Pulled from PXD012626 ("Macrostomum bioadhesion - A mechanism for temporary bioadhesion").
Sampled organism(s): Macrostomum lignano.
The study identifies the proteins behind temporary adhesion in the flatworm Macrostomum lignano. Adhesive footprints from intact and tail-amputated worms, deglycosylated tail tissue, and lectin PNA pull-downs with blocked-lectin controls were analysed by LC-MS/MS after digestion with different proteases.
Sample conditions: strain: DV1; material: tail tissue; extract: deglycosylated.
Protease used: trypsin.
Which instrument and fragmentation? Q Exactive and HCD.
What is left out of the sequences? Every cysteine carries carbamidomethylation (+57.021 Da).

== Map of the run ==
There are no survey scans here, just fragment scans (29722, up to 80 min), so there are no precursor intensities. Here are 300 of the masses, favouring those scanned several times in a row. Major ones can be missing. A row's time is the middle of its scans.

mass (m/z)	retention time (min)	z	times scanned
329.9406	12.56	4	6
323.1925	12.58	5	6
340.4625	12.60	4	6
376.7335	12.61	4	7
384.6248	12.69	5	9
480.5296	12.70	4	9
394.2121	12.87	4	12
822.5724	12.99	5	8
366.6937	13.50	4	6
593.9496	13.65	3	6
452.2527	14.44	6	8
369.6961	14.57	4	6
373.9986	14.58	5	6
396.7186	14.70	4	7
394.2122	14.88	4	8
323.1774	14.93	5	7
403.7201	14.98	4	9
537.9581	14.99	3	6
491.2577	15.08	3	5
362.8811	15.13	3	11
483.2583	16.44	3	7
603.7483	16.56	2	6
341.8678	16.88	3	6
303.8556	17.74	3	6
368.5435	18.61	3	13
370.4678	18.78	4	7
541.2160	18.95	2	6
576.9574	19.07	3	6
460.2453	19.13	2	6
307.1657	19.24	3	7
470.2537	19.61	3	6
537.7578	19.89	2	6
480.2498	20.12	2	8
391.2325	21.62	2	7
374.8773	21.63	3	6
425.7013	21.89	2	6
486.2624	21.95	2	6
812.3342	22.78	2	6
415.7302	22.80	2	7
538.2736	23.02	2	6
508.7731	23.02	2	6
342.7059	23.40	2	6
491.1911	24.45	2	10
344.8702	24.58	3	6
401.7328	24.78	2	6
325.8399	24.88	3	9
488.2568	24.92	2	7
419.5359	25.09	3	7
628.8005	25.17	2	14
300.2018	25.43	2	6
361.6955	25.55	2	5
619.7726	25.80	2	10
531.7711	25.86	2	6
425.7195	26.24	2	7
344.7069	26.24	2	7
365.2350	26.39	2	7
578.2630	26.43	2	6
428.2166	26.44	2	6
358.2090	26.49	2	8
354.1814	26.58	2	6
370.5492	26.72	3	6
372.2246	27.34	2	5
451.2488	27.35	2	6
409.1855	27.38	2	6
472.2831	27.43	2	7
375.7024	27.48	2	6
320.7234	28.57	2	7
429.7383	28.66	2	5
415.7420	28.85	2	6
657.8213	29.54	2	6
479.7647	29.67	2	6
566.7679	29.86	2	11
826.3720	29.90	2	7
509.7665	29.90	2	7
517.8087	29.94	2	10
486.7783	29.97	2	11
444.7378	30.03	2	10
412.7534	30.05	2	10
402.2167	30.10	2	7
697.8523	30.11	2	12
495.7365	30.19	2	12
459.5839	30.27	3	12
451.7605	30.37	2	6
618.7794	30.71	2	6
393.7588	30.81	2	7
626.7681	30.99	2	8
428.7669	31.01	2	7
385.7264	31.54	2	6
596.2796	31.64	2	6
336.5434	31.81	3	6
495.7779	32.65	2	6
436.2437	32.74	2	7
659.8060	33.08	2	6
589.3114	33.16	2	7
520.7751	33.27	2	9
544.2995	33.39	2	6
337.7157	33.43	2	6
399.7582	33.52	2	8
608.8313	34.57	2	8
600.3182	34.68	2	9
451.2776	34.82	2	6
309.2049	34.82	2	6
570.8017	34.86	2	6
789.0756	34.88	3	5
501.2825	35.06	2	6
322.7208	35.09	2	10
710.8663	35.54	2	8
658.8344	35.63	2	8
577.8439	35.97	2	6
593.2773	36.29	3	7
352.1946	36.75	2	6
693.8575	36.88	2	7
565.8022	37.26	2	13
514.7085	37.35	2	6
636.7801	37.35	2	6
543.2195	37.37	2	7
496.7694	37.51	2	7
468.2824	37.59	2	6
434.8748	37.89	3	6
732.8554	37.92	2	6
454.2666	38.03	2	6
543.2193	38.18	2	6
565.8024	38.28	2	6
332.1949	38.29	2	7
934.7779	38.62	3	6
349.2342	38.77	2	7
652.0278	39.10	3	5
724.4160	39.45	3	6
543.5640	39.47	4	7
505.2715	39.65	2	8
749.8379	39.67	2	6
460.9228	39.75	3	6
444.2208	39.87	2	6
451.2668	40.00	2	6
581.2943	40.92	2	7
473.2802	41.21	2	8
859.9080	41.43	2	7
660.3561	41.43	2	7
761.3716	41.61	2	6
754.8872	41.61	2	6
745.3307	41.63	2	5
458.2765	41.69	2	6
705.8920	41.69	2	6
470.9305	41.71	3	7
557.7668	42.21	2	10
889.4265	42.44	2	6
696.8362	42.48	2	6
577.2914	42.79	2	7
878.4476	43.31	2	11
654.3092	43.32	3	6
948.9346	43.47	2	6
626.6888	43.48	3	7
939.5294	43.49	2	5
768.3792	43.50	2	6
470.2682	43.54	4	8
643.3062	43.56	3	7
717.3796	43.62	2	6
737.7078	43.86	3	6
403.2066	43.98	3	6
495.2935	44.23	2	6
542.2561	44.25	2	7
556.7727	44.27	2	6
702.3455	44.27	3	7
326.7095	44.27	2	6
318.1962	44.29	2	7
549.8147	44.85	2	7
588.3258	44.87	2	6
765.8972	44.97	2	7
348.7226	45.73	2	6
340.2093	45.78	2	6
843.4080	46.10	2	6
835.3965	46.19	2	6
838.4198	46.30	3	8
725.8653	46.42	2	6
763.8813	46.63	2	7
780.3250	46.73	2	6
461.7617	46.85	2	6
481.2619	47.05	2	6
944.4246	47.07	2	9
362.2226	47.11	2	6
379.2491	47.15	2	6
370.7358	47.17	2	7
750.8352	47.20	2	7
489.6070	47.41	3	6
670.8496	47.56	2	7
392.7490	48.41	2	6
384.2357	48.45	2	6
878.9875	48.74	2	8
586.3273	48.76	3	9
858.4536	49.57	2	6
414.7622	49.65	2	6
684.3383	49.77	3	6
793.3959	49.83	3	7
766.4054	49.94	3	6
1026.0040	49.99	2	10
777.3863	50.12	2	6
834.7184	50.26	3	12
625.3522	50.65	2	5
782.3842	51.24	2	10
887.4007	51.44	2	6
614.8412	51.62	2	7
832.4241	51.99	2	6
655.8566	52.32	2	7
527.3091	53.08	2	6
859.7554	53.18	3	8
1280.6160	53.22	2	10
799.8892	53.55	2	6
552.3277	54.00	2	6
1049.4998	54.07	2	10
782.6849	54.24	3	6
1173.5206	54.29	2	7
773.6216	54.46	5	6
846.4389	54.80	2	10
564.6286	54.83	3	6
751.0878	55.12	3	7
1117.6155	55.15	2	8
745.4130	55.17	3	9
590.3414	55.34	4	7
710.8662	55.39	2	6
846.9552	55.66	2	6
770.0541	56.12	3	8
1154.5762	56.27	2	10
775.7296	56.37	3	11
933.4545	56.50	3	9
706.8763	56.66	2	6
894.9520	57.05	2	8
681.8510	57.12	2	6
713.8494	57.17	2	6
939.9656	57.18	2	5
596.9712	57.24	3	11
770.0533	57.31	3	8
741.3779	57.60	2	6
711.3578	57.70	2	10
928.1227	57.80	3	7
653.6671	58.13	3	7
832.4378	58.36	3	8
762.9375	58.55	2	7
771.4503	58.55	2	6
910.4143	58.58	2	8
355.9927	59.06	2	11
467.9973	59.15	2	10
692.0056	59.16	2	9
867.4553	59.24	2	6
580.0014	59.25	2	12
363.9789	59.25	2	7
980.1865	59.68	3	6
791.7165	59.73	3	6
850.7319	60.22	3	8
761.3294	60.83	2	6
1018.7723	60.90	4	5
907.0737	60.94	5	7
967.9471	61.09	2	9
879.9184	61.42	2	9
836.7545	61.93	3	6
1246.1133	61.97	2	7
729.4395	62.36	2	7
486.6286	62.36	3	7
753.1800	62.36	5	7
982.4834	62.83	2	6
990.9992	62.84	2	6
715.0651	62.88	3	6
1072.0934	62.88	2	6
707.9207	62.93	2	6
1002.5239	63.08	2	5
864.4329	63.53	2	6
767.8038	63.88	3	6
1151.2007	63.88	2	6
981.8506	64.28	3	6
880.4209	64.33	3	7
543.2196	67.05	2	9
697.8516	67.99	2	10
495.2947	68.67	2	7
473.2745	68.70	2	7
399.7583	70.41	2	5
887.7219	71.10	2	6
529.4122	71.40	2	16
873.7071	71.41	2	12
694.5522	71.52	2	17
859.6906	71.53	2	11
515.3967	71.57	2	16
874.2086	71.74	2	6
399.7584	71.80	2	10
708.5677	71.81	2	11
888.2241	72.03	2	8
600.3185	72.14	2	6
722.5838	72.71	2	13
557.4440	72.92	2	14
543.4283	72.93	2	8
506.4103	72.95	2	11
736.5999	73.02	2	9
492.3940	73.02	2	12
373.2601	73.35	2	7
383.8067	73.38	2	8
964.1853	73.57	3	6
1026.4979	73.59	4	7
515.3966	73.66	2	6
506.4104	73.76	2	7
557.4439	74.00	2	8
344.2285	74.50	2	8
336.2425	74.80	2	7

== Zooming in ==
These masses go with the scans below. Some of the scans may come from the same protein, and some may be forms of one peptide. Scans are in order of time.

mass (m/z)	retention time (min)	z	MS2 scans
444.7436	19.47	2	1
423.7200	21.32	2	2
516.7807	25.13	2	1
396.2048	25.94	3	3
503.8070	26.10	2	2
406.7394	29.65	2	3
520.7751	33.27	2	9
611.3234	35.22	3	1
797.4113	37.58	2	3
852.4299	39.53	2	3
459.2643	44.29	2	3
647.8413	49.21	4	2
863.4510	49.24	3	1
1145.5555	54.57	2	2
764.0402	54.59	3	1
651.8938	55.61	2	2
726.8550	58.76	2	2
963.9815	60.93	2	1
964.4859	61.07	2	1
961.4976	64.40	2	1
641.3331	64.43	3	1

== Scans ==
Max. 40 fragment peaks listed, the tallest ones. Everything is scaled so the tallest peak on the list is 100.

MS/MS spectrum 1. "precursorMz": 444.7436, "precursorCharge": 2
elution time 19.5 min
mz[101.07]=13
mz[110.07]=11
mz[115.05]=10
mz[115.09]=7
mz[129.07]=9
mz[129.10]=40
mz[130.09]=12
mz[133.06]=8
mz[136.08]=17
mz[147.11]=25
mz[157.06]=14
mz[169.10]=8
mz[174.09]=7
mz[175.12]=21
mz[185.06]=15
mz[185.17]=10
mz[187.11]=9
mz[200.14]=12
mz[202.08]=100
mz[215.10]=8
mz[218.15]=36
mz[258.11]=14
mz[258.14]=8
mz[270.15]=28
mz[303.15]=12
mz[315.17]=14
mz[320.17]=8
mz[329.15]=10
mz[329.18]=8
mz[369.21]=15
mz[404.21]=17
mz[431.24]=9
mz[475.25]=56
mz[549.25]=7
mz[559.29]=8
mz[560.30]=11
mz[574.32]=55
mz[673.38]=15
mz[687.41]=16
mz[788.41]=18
Annotation:
b2	202.08
y5	475.25
y6	574.32
y1-H2O	129.10
y2	218.15
y1	147.11
y4	404.21
y7	687.41
b2-NH3	185.06
b3	315.17
int AGE	258.11
int AG-CO	101.07
y1-NH3	130.09
y2-H2O	200.14
int AGEA	329.15
int AG	129.07
y3-H2O	329.18
a2	174.09
Likeliest peptide: SNIVAGEAK, confident
Source protein: Propionyl-CoA carboxylase alpha chain, mitochondrial (A0A1I8GL11)

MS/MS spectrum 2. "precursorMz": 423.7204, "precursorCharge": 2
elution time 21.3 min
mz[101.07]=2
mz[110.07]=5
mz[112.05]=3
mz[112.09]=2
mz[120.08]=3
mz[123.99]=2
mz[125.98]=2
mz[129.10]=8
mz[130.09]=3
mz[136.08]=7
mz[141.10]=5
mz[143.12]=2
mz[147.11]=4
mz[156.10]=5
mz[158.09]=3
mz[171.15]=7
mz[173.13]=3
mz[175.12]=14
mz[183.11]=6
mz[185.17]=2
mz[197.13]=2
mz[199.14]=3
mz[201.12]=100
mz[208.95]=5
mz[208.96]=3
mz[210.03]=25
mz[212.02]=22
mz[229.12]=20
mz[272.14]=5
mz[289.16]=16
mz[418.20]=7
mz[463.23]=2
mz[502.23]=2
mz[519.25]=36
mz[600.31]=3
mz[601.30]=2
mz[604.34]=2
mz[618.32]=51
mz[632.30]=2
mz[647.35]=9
Annotation:
a2	201.12
y5	618.32
y4	519.25
b2	229.12
y2	289.16
y1	175.12
y3	418.20
y2-NH3	272.14
y5-H2O	600.31
y1-NH3	158.09
y5-NH3	601.30
y4-NH3	502.23
immonium R-NH3	112.09
Likeliest peptide: DIVTENR, confident
Source protein: Propionyl-CoA carboxylase alpha chain, mitochondrial (A0A1I8GL11)

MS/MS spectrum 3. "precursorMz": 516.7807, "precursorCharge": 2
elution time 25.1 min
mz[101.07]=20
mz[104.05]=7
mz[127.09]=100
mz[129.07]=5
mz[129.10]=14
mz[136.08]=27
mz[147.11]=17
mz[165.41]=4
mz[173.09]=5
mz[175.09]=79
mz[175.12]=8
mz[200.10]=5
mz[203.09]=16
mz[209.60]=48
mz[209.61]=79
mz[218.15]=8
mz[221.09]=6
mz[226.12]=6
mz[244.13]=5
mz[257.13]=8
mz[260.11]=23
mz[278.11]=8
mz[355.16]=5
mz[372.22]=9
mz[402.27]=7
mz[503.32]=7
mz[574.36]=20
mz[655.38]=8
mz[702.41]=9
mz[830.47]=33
Annotation:
a2	175.09
y9	830.47
b3	260.11
y6	574.36
immonium Q	101.07
y1	147.11
b2	203.09
y1-H2O	129.10
y7	702.41
y2	218.15
int GAQ	257.13
immonium M	104.05
y5	503.32
y4	402.27
int ATA-H2O	226.12
int ATA	244.13
Likeliest peptide: AMGAQATALAK, confident
Source protein: Propionyl-CoA carboxylase alpha chain, mitochondrial (A0A1I8GL11)

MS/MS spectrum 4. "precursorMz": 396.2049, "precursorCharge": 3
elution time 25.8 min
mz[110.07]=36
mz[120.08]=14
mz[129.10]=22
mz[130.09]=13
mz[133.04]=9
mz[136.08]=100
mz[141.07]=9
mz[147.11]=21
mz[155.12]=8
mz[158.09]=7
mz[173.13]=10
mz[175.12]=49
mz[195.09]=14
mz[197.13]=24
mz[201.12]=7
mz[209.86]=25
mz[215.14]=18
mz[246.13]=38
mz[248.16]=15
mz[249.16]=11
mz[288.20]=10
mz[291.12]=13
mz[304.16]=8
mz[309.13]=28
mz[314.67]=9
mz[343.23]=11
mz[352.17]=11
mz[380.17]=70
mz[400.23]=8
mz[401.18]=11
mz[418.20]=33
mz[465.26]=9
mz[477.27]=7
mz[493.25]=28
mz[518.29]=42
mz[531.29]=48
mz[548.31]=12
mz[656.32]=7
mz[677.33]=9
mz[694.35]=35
Annotation:
immonium Y	136.08
b4	380.17
y1	175.12
y4	531.29
immonium H	110.07
y5	694.35
y3	418.20
b3	309.13
b5	493.25
b2	195.09
b3-H2O	291.12
a4	352.17
y3-NH3	401.18
a5	465.26
y2	304.16
y1-NH3	158.09
b6	656.32
Likeliest peptide: HGNALYLNER, confident
Source protein: Propionyl-CoA carboxylase alpha chain, mitochondrial (A0A1I8GL11)

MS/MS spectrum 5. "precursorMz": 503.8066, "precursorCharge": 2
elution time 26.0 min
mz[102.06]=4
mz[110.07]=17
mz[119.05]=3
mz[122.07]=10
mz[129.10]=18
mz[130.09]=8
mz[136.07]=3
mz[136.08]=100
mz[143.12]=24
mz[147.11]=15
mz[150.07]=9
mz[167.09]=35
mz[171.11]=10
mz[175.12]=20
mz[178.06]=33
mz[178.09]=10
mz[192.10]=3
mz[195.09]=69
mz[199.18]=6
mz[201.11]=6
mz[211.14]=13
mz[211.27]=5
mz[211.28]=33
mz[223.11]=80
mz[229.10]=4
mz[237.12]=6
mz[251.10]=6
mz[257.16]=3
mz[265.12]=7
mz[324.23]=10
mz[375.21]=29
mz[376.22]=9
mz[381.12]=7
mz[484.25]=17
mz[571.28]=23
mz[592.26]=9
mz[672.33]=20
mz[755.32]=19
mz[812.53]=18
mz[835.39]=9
Annotation:
b2	195.09
a2	167.09
y7	812.53
y1-H2O	129.10
immonium H	110.07
y1	147.11
int PLL	324.23
y3	376.22
y1-NH3	130.09
y2-H2O	257.16
Likeliest peptide: GHPLLLTQK, unlikely
Source protein: Propionyl-CoA carboxylase alpha chain, mitochondrial (A0A1I8GL11), if the peptide is right

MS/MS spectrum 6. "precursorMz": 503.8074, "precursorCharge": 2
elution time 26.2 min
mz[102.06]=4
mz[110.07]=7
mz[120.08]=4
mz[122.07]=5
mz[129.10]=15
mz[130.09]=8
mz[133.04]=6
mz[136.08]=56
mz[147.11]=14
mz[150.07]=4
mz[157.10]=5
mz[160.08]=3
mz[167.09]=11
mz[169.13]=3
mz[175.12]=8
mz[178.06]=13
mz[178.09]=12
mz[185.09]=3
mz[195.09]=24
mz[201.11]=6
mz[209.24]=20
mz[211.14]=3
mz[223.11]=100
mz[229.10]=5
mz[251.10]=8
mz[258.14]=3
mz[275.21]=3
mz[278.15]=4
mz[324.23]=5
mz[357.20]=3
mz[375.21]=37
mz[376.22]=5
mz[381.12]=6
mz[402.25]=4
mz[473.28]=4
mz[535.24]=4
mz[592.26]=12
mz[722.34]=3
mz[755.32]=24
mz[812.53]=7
Annotation:
b2	195.09
y1-H2O	129.10
y1	147.11
a2	167.09
y1-NH3	130.09
y7	812.53
immonium H	110.07
y3	376.22
y2-NH3	258.14
Likeliest peptide: GHPLLLTQK, possible
Source protein: Propionyl-CoA carboxylase alpha chain, mitochondrial (A0A1I8GL11), if the peptide is right

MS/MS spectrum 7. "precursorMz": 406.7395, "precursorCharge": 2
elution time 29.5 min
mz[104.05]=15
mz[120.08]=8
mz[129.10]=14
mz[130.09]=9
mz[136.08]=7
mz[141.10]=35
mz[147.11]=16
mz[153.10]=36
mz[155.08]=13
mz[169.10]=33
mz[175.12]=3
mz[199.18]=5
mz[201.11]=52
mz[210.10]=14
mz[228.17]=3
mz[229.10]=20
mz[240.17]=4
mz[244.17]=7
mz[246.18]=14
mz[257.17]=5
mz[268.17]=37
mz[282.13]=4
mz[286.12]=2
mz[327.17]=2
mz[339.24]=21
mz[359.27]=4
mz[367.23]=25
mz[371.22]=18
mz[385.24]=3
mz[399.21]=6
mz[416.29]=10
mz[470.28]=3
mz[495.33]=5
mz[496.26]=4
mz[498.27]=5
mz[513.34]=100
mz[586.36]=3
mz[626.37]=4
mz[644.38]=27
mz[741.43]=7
Annotation:
y5	513.34
int PM-CO	201.11
int PGL	268.17
a2	141.10
b2	169.10
y6	644.38
int PGLV	367.23
int PM	229.10
y7(2+)	371.22
y1	147.11
immonium M	104.05
y1-H2O	129.10
y2	246.18
int PG	155.08
y4	416.29
y1-NH3	130.09
y7	741.43
int MPGL	399.21
y5(2+)	257.17
b3-H2O	282.13
int PMPGL	496.26
y3	359.27
y2-H2O	228.17
int MPG	286.12
Likeliest peptide: APMPGLVK, confident
Source protein: Propionyl-CoA carboxylase alpha chain, mitochondrial (A0A1I8GL11)

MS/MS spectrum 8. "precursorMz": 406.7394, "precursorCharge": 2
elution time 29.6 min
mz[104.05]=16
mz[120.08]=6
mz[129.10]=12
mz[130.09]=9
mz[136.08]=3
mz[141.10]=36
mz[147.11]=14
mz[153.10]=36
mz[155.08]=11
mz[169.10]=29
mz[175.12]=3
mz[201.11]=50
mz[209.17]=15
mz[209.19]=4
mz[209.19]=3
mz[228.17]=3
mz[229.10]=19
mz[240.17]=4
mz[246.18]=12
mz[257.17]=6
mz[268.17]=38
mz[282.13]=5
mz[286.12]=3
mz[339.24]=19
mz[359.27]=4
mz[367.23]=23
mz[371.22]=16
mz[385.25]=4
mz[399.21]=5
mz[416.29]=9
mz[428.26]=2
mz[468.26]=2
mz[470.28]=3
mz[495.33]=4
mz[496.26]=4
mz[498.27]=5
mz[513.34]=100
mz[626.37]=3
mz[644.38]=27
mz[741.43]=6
The same precursor as scan 7 and at about the same time. Shared peaks include scan 7's y2, y3, y4, y5, y5(2+), y6, y7 and y7(2+).
Annotation:
y5	513.34
int PM-CO	201.11
int PGL	268.17
a2	141.10
b2	169.10
y6	644.38
int PGLV	367.23
int PM	229.10
y7(2+)	371.22
immonium M	104.05
y1	147.11
y2	246.18
y1-H2O	129.10
int PG	155.08
y4	416.29
y1-NH3	130.09
y7	741.43
y5(2+)	257.17
int MPGL	399.21
b3-H2O	282.13
int PMPGL	496.26
y3	359.27
y2-H2O	228.17
int MPG	286.12
Likeliest peptide: APMPGLVK, confident
Source protein: Propionyl-CoA carboxylase alpha chain, mitochondrial (A0A1I8GL11)

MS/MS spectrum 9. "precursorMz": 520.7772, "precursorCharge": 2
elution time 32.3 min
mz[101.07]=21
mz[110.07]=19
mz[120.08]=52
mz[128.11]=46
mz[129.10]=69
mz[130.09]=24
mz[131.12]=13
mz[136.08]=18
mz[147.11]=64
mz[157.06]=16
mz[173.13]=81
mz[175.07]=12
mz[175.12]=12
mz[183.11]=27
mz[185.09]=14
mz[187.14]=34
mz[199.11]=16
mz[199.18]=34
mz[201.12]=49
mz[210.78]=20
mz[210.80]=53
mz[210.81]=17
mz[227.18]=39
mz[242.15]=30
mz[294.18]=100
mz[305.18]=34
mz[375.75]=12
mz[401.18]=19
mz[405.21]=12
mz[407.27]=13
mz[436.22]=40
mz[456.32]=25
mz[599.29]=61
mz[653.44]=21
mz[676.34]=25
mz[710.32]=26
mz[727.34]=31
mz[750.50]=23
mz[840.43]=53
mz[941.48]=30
Annotation:
a2	173.13
y1-H2O	129.10
y1	147.11
y5	599.29
y7	840.43
b2	201.12
y4	436.22
y3	305.18
y6	727.34
y8	941.48
int LQ	242.15
b2-H2O	183.11
y6-NH3	710.32
y1-NH3	130.09
immonium Q	101.07
immonium Y	136.08
int LQY	405.21
Likeliest peptide: VTLQYMGTK, confident
Source protein: Propionyl-CoA carboxylase alpha chain, mitochondrial (A0A1I8GL11)

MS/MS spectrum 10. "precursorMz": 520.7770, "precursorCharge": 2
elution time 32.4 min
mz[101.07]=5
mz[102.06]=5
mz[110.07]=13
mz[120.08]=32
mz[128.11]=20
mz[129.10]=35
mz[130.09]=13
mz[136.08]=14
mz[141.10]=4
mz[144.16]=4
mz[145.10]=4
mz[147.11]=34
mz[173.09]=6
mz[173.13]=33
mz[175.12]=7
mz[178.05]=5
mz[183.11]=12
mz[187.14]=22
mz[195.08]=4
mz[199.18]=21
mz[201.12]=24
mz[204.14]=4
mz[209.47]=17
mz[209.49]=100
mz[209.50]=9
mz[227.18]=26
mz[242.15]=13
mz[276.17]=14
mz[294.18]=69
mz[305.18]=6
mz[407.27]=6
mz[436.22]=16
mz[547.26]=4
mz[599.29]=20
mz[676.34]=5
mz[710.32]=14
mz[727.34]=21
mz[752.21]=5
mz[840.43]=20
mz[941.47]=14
Same precursor as scan 9 and at about the same time. Shared peaks include that scan's b2, y1, y3, y4, y5, y6, y7 and y8.
Annotation:
y1-H2O	129.10
y1	147.11
a2	173.13
b2	201.12
y6	727.34
y5	599.29
y7	840.43
y4	436.22
immonium Y	136.08
y8	941.47
y6-NH3	710.32
y1-NH3	130.09
b2-H2O	183.11
y3	305.18
immonium Q	101.07
Likeliest peptide: VTLQYMGTK, confident
Source protein: Propionyl-CoA carboxylase alpha chain, mitochondrial (A0A1I8GL11)

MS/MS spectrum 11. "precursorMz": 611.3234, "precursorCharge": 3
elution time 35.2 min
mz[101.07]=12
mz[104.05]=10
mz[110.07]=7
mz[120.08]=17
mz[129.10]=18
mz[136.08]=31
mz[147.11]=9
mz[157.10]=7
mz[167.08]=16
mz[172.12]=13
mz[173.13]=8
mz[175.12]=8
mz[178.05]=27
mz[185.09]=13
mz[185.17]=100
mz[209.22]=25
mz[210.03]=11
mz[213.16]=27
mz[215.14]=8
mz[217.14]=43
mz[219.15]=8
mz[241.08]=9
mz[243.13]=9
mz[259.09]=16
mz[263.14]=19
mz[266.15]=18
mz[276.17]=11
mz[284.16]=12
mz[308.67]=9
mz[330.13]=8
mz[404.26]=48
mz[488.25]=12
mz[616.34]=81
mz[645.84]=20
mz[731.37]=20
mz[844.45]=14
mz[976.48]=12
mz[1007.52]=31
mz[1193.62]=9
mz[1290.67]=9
Annotation:
a2	185.17
y5	616.34
y3	404.26
y8	1007.52
immonium Y	136.08
b2	213.16
y11(2+)	645.84
y6	731.37
int VY	263.14
int PSV-H2O	266.15
y1-H2O	129.10
int EE	259.09
int PS-H2O	167.08
y7	844.45
int PS	185.09
int PSV	284.16
int IE	243.13
y11	1290.67
y5(2+)	308.67
int EE-H2O	241.08
y1	147.11
y10	1193.62
int IE-CO	215.14
int EEA	330.13
int PS-CO	157.10
Likeliest peptide: VIEEAPSVYIDPDTRK, confident
Source protein: Propionyl-CoA carboxylase alpha chain, mitochondrial (A0A1I8GL11)

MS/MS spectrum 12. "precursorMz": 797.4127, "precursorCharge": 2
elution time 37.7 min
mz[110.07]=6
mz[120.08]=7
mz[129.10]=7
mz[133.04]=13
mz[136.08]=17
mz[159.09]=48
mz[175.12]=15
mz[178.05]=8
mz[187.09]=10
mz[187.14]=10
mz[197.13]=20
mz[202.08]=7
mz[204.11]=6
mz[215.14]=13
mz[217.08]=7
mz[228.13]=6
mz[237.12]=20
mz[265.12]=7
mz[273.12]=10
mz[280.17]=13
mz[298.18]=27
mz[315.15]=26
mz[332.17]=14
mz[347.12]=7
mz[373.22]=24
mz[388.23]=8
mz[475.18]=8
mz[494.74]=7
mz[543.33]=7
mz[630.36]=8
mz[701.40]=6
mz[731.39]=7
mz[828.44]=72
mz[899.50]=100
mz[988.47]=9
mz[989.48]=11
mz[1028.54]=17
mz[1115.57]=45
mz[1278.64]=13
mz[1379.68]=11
Annotation:
y8	899.50
y10	1115.57
b3-H2O	298.18
int TY-CO	237.12
b2-H2O	197.13
y9	1028.54
immonium Y	136.08
y1	175.12
y11	1278.64
b2	215.14
y12	1379.68
a2	187.14
y3	388.23
y5	630.36
int TY	265.12
int SE	217.08
y6	701.40
Likeliest peptide: LTTYSEPTALENVR, confident
Source protein: Propionyl-CoA carboxylase alpha chain, mitochondrial (A0A1I8GL11)

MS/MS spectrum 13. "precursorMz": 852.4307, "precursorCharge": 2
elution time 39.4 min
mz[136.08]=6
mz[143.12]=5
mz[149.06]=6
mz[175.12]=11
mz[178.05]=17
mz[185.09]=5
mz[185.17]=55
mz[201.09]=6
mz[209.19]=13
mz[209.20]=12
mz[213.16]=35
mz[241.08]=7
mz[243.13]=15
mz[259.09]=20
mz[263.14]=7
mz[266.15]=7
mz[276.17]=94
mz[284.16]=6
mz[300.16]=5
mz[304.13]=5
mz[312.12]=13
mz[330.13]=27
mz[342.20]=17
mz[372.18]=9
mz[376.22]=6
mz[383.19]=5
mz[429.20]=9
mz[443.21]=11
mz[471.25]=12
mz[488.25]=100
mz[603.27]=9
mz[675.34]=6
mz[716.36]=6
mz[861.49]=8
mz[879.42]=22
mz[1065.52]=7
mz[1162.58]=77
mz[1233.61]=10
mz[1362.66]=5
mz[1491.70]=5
Relative to scan 11, the neutral mass is about 128.10 Da lighter. Recurring here: that scan's b2. Shifted by that mass: scan 11's y3 to 276.17 (y2 here), y5 to 488.25 (y4 here), y6 to 603.27 (y5 here), y7 to 716.36 (y6 here), y8 to 879.42 (y7 here).
Annotation:
y4	488.25
y2	276.17
y10	1162.58
a2	185.17
b2	213.16
int EEA	330.13
y7	879.42
int EE	259.09
b3	342.20
int IE	243.13
int EEA-H2O	312.12
b4	471.25
y1	175.12
int IEEA	443.21
y11	1233.61
y5	603.27
int IEE	372.18
int EE-H2O	241.08
int VY	263.14
y9	1065.52
int PSV-H2O	266.15
y6	716.36
immonium Y	136.08
int EA	201.09
int PSVYID	675.34
int VYI	376.22
int PSV	284.16
int PS	185.09
y13	1491.70
y12	1362.66
Likeliest peptide: VIEEAPSVYIDPDTR, confident
Source protein: Propionyl-CoA carboxylase alpha chain, mitochondrial (A0A1I8GL11)

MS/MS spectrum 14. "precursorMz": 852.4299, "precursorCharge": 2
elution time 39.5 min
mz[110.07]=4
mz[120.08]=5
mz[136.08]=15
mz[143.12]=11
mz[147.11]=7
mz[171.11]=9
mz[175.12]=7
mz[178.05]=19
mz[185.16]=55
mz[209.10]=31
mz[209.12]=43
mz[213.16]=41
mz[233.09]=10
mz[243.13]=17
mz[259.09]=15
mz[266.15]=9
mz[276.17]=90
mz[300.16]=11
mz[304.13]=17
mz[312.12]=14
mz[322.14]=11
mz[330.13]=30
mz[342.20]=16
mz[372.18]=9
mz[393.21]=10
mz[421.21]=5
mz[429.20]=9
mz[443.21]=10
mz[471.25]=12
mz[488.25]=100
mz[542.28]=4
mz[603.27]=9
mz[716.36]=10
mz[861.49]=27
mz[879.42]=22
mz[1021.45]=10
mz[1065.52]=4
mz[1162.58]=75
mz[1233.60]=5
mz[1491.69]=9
Same precursor as scan 13 and at about the same time. Shared peaks include that scan's y4, y5, y6, y7, y9, y10, y11 and y13.
Annotation:
y4	488.25
y2	276.17
y10	1162.58
a2	185.16
b2	213.16
int EEA	330.13
y7	879.42
int IE	243.13
b3	342.20
int EE	259.09
immonium Y	136.08
int EEA-H2O	312.12
b4	471.25
int IEEA	443.21
y6	716.36
y5	603.27
y13	1491.69
int IEE	372.18
y1	175.12
y11	1233.60
b5	542.28
y9	1065.52
Likeliest peptide: VIEEAPSVYIDPDTR, confident
Source protein: Propionyl-CoA carboxylase alpha chain, mitochondrial (A0A1I8GL11)

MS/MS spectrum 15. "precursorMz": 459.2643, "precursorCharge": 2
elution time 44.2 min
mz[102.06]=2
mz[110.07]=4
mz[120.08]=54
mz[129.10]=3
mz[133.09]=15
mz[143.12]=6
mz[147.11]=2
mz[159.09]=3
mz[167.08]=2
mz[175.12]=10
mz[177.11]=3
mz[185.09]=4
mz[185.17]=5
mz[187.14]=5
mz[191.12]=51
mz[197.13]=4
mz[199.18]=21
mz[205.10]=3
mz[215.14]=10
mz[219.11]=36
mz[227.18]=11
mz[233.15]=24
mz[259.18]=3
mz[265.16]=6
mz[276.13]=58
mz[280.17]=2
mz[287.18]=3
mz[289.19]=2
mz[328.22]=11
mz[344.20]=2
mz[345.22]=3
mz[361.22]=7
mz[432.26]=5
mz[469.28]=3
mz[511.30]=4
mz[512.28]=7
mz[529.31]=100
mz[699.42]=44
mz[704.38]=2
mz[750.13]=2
Annotation:
y5	529.31
b3	276.13
immonium F	120.08
a2	191.12
y7	699.42
b2	219.11
y1	175.12
y5-NH3	512.28
y5(2+)	265.16
y4	432.26
y5-H2O	511.30
int PS	185.09
int FG	205.10
y3	345.22
int PS-H2O	167.08
Likeliest peptide: AFGLPSIGR, confident
Source protein: Propionyl-CoA carboxylase alpha chain, mitochondrial (A0A1I8GL11)

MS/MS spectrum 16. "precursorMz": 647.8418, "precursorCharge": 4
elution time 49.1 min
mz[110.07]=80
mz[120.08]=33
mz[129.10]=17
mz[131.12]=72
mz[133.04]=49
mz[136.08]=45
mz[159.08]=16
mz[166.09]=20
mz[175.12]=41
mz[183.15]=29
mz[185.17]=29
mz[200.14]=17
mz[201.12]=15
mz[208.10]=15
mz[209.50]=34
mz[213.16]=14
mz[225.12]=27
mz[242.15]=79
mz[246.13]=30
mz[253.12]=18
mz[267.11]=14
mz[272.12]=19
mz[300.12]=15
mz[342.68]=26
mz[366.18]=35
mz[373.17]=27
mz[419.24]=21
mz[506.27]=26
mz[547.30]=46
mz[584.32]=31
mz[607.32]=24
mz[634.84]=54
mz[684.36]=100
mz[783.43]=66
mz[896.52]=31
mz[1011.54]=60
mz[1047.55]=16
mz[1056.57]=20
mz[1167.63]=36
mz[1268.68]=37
Annotation:
y5	684.36
immonium H	110.07
b2	242.15
y6	783.43
y8	1011.54
y11(2+)	634.84
immonium C(cam)	133.04
y4	547.30
y1	175.12
y11	1268.68
y10	1167.63
int VEH	366.18
y10(2+)	584.32
y7	896.52
int IV-CO	185.17
b2-NH3	225.12
int TGVD	373.17
y8(2+)	506.27
y5(2+)	342.68
b5	607.32
y3	419.24
int GVD	272.12
int TG	159.08
b9	1047.55
int EH	267.11
int IV	213.16
Likeliest peptide: LQVEHPITECITGVDIVHQMIR, confident
Source protein: Propionyl-CoA carboxylase alpha chain, mitochondrial (A0A1I8GL11)

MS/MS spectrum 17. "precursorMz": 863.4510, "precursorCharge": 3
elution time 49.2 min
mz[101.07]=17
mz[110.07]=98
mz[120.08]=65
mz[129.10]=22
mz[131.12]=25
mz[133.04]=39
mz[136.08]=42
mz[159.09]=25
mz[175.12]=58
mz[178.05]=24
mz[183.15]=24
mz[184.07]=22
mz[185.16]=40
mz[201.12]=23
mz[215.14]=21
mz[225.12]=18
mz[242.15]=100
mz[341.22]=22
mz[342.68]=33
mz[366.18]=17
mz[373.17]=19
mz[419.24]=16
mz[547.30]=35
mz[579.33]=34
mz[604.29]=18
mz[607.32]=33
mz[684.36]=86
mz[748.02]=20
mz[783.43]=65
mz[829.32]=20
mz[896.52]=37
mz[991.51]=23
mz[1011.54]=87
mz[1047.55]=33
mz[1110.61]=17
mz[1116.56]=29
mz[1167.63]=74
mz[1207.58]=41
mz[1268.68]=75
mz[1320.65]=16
The same neutral mass as scan 16, in a different charge state and at about the same time. Shared peaks include scan 16's y4, y5, y5(2+), y6, y7, y8, y10 and y11.
Annotation:
b2	242.15
immonium H	110.07
y8	1011.54
y5	684.36
y11	1268.68
y10	1167.63
y6	783.43
y1	175.12
b10	1207.58
immonium C(cam)	133.04
y7	896.52
y4	547.30
a5	579.33
y5(2+)	342.68
b9	1047.55
b5	607.32
y17(2+)	991.51
b3	341.22
int IT	215.14
int TGVD	373.17
b10(2+)	604.29
b2-NH3	225.12
immonium Q	101.07
int VEH	366.18
y9	1110.61
b11	1320.65
y3	419.24
Likeliest peptide: LQVEHPITECITGVDIVHQMIR, confident
Source protein: Propionyl-CoA carboxylase alpha chain, mitochondrial (A0A1I8GL11)

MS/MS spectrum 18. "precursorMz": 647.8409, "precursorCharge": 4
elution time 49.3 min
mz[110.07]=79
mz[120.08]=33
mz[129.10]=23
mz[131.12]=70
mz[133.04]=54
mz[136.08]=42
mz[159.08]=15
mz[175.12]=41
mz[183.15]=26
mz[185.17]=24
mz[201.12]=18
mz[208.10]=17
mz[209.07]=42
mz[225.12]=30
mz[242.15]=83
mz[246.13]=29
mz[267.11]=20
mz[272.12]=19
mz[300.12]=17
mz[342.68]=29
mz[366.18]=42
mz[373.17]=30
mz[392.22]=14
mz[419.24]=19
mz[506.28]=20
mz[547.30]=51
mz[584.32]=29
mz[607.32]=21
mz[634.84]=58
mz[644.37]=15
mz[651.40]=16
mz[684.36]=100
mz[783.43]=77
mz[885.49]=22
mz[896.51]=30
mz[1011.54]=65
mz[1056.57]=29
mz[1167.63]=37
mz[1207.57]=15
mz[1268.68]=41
The same neutral mass as scan 17, at another charge and at about the same time. Shared peaks include that scan's y4, y5, y5(2+), y6, y7, y8, y10 and y11.
Annotation:
y5	684.36
b2	242.15
immonium H	110.07
y6	783.43
y8	1011.54
y11(2+)	634.84
immonium C(cam)	133.04
y4	547.30
int VEH	366.18
y11	1268.68
y1	175.12
y10	1167.63
b2-NH3	225.12
int TGVD	373.17
y7	896.51
y10(2+)	584.32
y5(2+)	342.68
b5	607.32
y8(2+)	506.28
int EH	267.11
y3	419.24
int GVD	272.12
b10	1207.57
int TG	159.08
y6(2+)	392.22
Likeliest peptide: LQVEHPITECITGVDIVHQMIR, confident
Source protein: Propionyl-CoA carboxylase alpha chain, mitochondrial (A0A1I8GL11)

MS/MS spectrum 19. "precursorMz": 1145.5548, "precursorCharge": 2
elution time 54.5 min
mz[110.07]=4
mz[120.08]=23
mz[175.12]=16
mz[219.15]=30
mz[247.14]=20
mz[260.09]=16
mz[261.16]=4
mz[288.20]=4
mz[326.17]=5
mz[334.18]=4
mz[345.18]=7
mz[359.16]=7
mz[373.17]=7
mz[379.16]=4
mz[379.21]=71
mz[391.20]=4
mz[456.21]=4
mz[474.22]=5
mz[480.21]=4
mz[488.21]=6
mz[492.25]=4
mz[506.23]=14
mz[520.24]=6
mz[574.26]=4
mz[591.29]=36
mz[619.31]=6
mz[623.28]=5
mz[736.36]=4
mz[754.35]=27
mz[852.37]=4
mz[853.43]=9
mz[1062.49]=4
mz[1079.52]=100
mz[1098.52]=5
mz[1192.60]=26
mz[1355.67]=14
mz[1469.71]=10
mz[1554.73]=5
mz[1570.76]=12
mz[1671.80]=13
Annotation:
y9	1079.52
y3	379.21
y5	591.29
a2	219.15
y6	754.35
y10	1192.60
immonium F	120.08
b2	247.14
y1	175.12
int SGD	260.09
y11	1355.67
b5	506.23
y14	1671.80
y13	1570.76
y12	1469.71
y7	853.43
int VSGD	359.16
int SGDI	373.17
b5-H2O	488.21
b6	619.31
b10	1098.52
int PEV	326.17
int TNY	379.16
int TNYL	492.25
y9-NH3	1062.49
int TTNY	480.21
b3	334.18
b4	391.20
y5-NH3	574.26
Likeliest peptide: FVSGDITTNYLPEVYPDGFR, confident
Source protein: Propionyl-CoA carboxylase alpha chain, mitochondrial (A0A1I8GL11)

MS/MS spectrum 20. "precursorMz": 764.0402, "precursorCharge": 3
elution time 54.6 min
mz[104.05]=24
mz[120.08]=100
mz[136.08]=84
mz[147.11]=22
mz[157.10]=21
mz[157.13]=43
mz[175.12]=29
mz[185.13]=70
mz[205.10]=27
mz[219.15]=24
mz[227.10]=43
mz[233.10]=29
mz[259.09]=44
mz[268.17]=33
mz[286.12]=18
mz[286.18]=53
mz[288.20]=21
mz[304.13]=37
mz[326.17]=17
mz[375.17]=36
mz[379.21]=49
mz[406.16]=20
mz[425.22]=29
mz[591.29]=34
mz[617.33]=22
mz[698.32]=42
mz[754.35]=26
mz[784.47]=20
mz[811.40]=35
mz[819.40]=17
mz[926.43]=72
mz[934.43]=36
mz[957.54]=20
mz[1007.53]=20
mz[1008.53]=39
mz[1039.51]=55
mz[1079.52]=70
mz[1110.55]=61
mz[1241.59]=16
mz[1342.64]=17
Same neutral mass as scan 19, in a different charge state and at about the same time. The peaks in common include that scan's y1, y3, y5, y6 and y9.
Annotation:
immonium F	120.08
immonium Y	136.08
y9	1079.52
y3	379.21
y5	591.29
y1	175.12
y6	754.35
a2	219.15
int PEV	326.17
Likeliest peptide: FVSGDITTNYLPEVYPDGFR, probable
Source protein: Propionyl-CoA carboxylase alpha chain, mitochondrial (A0A1I8GL11)

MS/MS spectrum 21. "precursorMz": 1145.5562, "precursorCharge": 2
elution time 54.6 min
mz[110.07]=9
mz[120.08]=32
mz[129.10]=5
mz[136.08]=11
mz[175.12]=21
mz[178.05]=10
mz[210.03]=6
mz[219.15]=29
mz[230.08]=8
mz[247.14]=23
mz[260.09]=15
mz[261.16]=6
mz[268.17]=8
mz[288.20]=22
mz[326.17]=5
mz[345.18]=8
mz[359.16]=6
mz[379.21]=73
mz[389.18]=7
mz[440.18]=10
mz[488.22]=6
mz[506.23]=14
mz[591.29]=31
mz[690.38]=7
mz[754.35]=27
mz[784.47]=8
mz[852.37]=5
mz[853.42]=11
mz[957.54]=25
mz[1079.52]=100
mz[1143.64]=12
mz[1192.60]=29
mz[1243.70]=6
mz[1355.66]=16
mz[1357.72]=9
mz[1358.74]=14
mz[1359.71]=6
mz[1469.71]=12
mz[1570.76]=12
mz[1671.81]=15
The same neutral mass as scan 20, in a different charge state and at about the same time. The peaks in common include scan 20's y1, y3, y5, y6 and y9.
Annotation:
y9	1079.52
y3	379.21
immonium F	120.08
y5	591.29
y10	1192.60
a2	219.15
y6	754.35
b2	247.14
y1	175.12
y11	1355.66
y14	1671.81
int SGD	260.09
b5	506.23
y12	1469.71
y13	1570.76
immonium Y	136.08
y7	853.42
b5-H2O	488.22
int VSGD	359.16
int PEV	326.17
Likeliest peptide: FVSGDITTNYLPEVYPDGFR, confident
Source protein: Propionyl-CoA carboxylase alpha chain, mitochondrial (A0A1I8GL11)

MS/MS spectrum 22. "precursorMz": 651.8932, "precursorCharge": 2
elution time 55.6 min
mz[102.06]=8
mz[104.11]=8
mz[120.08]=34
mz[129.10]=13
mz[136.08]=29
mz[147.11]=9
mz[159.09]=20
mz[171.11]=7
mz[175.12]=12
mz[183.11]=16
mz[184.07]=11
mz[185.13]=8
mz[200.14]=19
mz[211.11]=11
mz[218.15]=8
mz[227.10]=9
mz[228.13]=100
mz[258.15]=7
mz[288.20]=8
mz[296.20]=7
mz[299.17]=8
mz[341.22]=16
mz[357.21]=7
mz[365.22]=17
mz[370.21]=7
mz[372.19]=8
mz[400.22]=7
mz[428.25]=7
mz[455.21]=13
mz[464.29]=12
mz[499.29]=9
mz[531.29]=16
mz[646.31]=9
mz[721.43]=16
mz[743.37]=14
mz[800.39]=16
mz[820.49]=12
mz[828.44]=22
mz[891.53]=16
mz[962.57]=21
Annotation:
b2	228.13
immonium F	120.08
y10	962.57
a2	200.14
y3	365.22
y9	891.53
b3	341.22
y7	721.43
y1-H2O	129.10
y8	820.49
y4	464.29
b2-NH3	211.11
y1	147.11
int NIA	299.17
int IA	185.13
y2	218.15
int AVS	258.15
int VSAV	357.21
int AV	171.11
int NIAA	370.21
Likeliest peptide: LNIAAVSAVVFAK, confident
Source protein: Propionyl-CoA carboxylase alpha chain, mitochondrial (A0A1I8GL11)

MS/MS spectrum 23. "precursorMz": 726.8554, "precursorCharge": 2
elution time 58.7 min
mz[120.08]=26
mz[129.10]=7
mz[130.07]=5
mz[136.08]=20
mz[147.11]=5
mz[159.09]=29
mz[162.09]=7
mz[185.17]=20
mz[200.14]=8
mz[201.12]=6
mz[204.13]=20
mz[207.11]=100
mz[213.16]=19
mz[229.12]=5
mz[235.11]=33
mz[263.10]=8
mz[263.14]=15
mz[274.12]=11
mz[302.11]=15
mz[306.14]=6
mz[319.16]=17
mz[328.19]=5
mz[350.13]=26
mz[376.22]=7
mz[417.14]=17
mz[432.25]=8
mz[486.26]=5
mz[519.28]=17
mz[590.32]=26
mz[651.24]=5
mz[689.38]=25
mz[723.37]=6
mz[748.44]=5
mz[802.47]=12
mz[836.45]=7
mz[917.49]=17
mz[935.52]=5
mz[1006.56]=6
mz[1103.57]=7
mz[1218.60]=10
Annotation:
a2	207.11
b2	235.11
immonium W	159.09
immonium F	120.08
b3	350.13
y6	590.32
y7	689.38
int IV-CO	185.17
y2	204.13
int IV	213.16
y9	917.49
int DWD	417.14
y5	519.28
y3	319.16
int DW	302.11
y8	802.47
int DW-CO	274.12
y11	1218.60
y4	432.25
int FD	263.10
y10	1103.57
y1-H2O	129.10
int SL	201.12
int DIV	328.19
int DI	229.12
y1	147.11
b5	651.24
Likeliest peptide: SFDWDIVASLDGK, confident
Source protein: Propionyl-CoA carboxylase alpha chain, mitochondrial (A0A1I8GL11)

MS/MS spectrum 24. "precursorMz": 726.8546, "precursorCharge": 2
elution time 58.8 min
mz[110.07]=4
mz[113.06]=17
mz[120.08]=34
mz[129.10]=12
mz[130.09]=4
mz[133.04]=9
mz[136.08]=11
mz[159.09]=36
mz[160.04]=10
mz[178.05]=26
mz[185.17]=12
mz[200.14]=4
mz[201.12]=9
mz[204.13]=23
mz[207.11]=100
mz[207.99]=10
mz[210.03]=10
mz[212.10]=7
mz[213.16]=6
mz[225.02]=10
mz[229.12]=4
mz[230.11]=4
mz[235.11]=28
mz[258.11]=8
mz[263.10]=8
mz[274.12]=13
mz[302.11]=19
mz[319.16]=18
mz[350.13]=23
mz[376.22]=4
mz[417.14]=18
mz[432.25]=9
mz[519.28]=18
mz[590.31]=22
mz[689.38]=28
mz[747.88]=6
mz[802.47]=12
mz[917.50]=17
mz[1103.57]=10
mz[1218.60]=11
The same precursor as scan 23 and at about the same time. Recurring here: that scan's y4, y5, y6, y7, y8, y9, y10 and y11.
Annotation:
a2	207.11
immonium W	159.09
immonium F	120.08
b2	235.11
y7	689.38
b3	350.13
y2	204.13
y6	590.31
int DW	302.11
y3	319.16
int DWD	417.14
y5	519.28
y9	917.50
int DW-CO	274.12
y1-H2O	129.10
y8	802.47
int IV-CO	185.17
y11	1218.60
y10	1103.57
int SL	201.12
y4	432.25
int FD	263.10
int IV	213.16
int DI	229.12
y1-NH3	130.09
Likeliest peptide: SFDWDIVASLDGK, confident
Source protein: Propionyl-CoA carboxylase alpha chain, mitochondrial (A0A1I8GL11)

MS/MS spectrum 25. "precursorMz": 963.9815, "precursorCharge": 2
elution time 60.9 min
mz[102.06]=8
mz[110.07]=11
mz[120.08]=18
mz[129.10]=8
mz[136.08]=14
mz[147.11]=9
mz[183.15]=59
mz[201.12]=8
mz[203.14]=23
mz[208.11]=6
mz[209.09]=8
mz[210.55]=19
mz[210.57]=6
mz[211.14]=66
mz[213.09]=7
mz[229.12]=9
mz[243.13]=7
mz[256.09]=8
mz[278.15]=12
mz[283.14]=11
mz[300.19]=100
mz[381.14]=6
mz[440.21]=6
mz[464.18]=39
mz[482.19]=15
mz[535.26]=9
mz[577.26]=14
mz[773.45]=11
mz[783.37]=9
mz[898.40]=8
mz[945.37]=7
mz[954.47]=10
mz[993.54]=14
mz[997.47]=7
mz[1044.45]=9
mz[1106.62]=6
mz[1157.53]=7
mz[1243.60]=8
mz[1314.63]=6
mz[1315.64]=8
Annotation:
y3	300.19
y2	203.14
b10	1044.45
immonium E	102.06
b9	945.37
b11	1157.53
b5-H2O	440.21
Likeliest peptide: AGETVNEEDVIVELEPLA, probable
Source protein: Propionyl-CoA carboxylase alpha chain, mitochondrial (A0A1I8GL11)

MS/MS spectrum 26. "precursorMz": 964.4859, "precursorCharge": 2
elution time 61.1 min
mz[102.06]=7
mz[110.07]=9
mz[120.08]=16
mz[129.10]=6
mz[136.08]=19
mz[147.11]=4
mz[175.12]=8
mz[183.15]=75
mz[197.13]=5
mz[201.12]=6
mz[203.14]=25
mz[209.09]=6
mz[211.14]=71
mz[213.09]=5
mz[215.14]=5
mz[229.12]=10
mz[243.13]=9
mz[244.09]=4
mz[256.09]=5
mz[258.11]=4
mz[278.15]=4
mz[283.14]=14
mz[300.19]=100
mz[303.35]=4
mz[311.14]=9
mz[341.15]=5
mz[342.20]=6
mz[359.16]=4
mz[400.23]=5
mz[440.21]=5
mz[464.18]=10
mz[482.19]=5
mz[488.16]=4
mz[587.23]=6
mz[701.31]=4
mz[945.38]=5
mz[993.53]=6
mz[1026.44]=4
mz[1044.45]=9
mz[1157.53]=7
Annotation:
y3	300.19
y2	203.14
b10	1044.45
b11	1157.53
immonium E	102.06
int IVE	342.20
b9	945.38
b5-H2O	440.21
b4-H2O	341.15
b4	359.16
int NEED	488.16
b7	701.31
b10-H2O	1026.44
b3	258.11
Likeliest peptide: AGETVNEEDVIVELEPLA with an M+1 precursor, probable
Source protein: Propionyl-CoA carboxylase alpha chain, mitochondrial (A0A1I8GL11)

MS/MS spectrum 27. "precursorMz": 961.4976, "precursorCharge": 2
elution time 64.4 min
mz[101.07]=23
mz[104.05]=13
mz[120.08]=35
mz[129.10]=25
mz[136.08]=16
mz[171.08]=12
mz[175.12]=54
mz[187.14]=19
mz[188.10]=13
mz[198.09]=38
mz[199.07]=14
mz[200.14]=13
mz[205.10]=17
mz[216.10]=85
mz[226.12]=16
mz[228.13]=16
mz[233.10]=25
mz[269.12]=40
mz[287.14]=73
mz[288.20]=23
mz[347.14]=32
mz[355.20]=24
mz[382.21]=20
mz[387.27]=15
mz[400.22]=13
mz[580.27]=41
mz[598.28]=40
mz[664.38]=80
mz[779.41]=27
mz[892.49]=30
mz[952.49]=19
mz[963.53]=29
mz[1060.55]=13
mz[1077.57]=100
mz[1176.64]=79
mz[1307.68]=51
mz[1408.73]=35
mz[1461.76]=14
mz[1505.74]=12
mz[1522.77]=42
Annotation:
y9	1077.57
b2	216.10
y5	664.38
y10	1176.64
b3	287.14
y1	175.12
y11	1307.68
y13	1522.77
b6-NH3	598.28
b3-H2O	269.12
b2-H2O	198.09
y12	1408.73
int NTM	347.14
y7	892.49
y8	963.53
y6	779.41
int TM	233.10
y2	288.20
a1	101.07
b4-H2O	382.21
prec-H2O(2+)	952.49
int TM-CO	205.10
int LN	228.13
immonium Y	136.08
y3	387.27
b2-NH3	199.07
b4	400.22
y9-NH3	1060.55
int LN-CO	200.14
immonium M	104.05
a2	188.10
y13-NH3	1505.74
Likeliest peptide: QSALNTMVNALDNYVIR, confident
Source protein: Propionyl-CoA carboxylase alpha chain, mitochondrial (A0A1I8GL11)

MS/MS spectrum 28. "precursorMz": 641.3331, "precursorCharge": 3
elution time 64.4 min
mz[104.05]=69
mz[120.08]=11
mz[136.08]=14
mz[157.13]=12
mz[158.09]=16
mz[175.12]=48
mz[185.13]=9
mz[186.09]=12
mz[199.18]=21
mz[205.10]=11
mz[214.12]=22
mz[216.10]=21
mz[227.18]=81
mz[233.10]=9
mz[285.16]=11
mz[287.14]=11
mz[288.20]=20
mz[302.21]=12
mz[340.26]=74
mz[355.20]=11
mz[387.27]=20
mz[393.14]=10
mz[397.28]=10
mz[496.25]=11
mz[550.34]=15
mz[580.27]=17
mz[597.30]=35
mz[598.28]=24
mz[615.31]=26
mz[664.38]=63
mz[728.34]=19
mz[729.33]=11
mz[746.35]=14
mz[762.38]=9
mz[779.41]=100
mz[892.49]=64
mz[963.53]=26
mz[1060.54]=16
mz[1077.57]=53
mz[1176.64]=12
The same neutral mass as scan 27, at another charge and at about the same time. The peaks in common include scan 27's y2, y3, y5, y6, y7, y8, y9 and y10.
Annotation:
y6	779.41
immonium M	104.05
y7	892.49
y5	664.38
y9	1077.57
y1	175.12
b6-H2O	597.30
b6	615.31
y8	963.53
b6-NH3	598.28
int VN	214.12
b2	216.10
y3	387.27
y2	288.20
b7-H2O	728.34
y1-NH3	158.09
y9-NH3	1060.54
y4	550.34
b7	746.35
immonium Y	136.08
int AL-CO	157.13
int NA	186.09
y10	1176.64
b7-NH3	729.33
b3	287.14
b5-H2O	496.25
int TM-CO	205.10
int VNA	285.16
int DNY	393.14
y6-NH3	762.38
int TM	233.10
int AL	185.13
Likeliest peptide: QSALNTMVNALDNYVIR, confident
Source protein: Propionyl-CoA carboxylase alpha chain, mitochondrial (A0A1I8GL11)

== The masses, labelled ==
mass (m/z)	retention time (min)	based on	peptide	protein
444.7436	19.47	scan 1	SNIVAGEAK	Propionyl-CoA carboxylase alpha chain, mitochondrial (A0A1I8GL11)
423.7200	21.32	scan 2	DIVTENR	Propionyl-CoA carboxylase alpha chain, mitochondrial (A0A1I8GL11)
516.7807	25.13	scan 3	AMGAQATALAK	Propionyl-CoA carboxylase alpha chain, mitochondrial (A0A1I8GL11)
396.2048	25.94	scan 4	HGNALYLNER	Propionyl-CoA carboxylase alpha chain, mitochondrial (A0A1I8GL11)
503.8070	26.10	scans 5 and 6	GHPLLLTQK (only a guess)	Propionyl-CoA carboxylase alpha chain, mitochondrial (A0A1I8GL11), if the peptide is right
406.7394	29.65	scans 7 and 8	APMPGLVK	Propionyl-CoA carboxylase alpha chain, mitochondrial (A0A1I8GL11)
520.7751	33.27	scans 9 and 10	VTLQYMGTK	Propionyl-CoA carboxylase alpha chain, mitochondrial (A0A1I8GL11)
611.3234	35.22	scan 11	VIEEAPSVYIDPDTRK	Propionyl-CoA carboxylase alpha chain, mitochondrial (A0A1I8GL11)
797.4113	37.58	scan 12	LTTYSEPTALENVR	Propionyl-CoA carboxylase alpha chain, mitochondrial (A0A1I8GL11)
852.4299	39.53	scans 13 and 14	VIEEAPSVYIDPDTR	Propionyl-CoA carboxylase alpha chain, mitochondrial (A0A1I8GL11)
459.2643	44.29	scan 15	AFGLPSIGR	Propionyl-CoA carboxylase alpha chain, mitochondrial (A0A1I8GL11)
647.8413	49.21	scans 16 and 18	LQVEHPITECITGVDIVHQMIR	Propionyl-CoA carboxylase alpha chain, mitochondrial (A0A1I8GL11)
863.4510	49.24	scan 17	LQVEHPITECITGVDIVHQMIR	Propionyl-CoA carboxylase alpha chain, mitochondrial (A0A1I8GL11)
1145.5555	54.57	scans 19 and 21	FVSGDITTNYLPEVYPDGFR	Propionyl-CoA carboxylase alpha chain, mitochondrial (A0A1I8GL11)
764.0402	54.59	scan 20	FVSGDITTNYLPEVYPDGFR	Propionyl-CoA carboxylase alpha chain, mitochondrial (A0A1I8GL11)
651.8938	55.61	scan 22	LNIAAVSAVVFAK	Propionyl-CoA carboxylase alpha chain, mitochondrial (A0A1I8GL11)
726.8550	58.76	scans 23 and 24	SFDWDIVASLDGK	Propionyl-CoA carboxylase alpha chain, mitochondrial (A0A1I8GL11)
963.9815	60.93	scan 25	AGETVNEEDVIVELEPLA	Propionyl-CoA carboxylase alpha chain, mitochondrial (A0A1I8GL11)
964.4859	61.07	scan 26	AGETVNEEDVIVELEPLA with an M+1 precursor	Propionyl-CoA carboxylase alpha chain, mitochondrial (A0A1I8GL11)
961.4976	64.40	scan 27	QSALNTMVNALDNYVIR	Propionyl-CoA carboxylase alpha chain, mitochondrial (A0A1I8GL11)
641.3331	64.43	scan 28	QSALNTMVNALDNYVIR	Propionyl-CoA carboxylase alpha chain, mitochondrial (A0A1I8GL11)

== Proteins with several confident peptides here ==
- Scans 1, 2, 3, 4, 7, 8, 9, 10, 11, 12, 13, 14, 15, 16, 17, 18, 19, 20, 21, 22, 23, 24, 25, 26, 27 and 28: 16 peptides of Propionyl-CoA carboxylase alpha chain, mitochondrial (A0A1I8GL11). These scans cover residues 1685-1694, 1705-1731, 1760-1781, 1814-1836, 1866-1882, 1893-1919, 1929-1941, 1955-1963, 1965-1977, 2035-2043, 2074-2081 and 2124-2141 of its 2141 residues. Scans 5 and 6 may belong here too.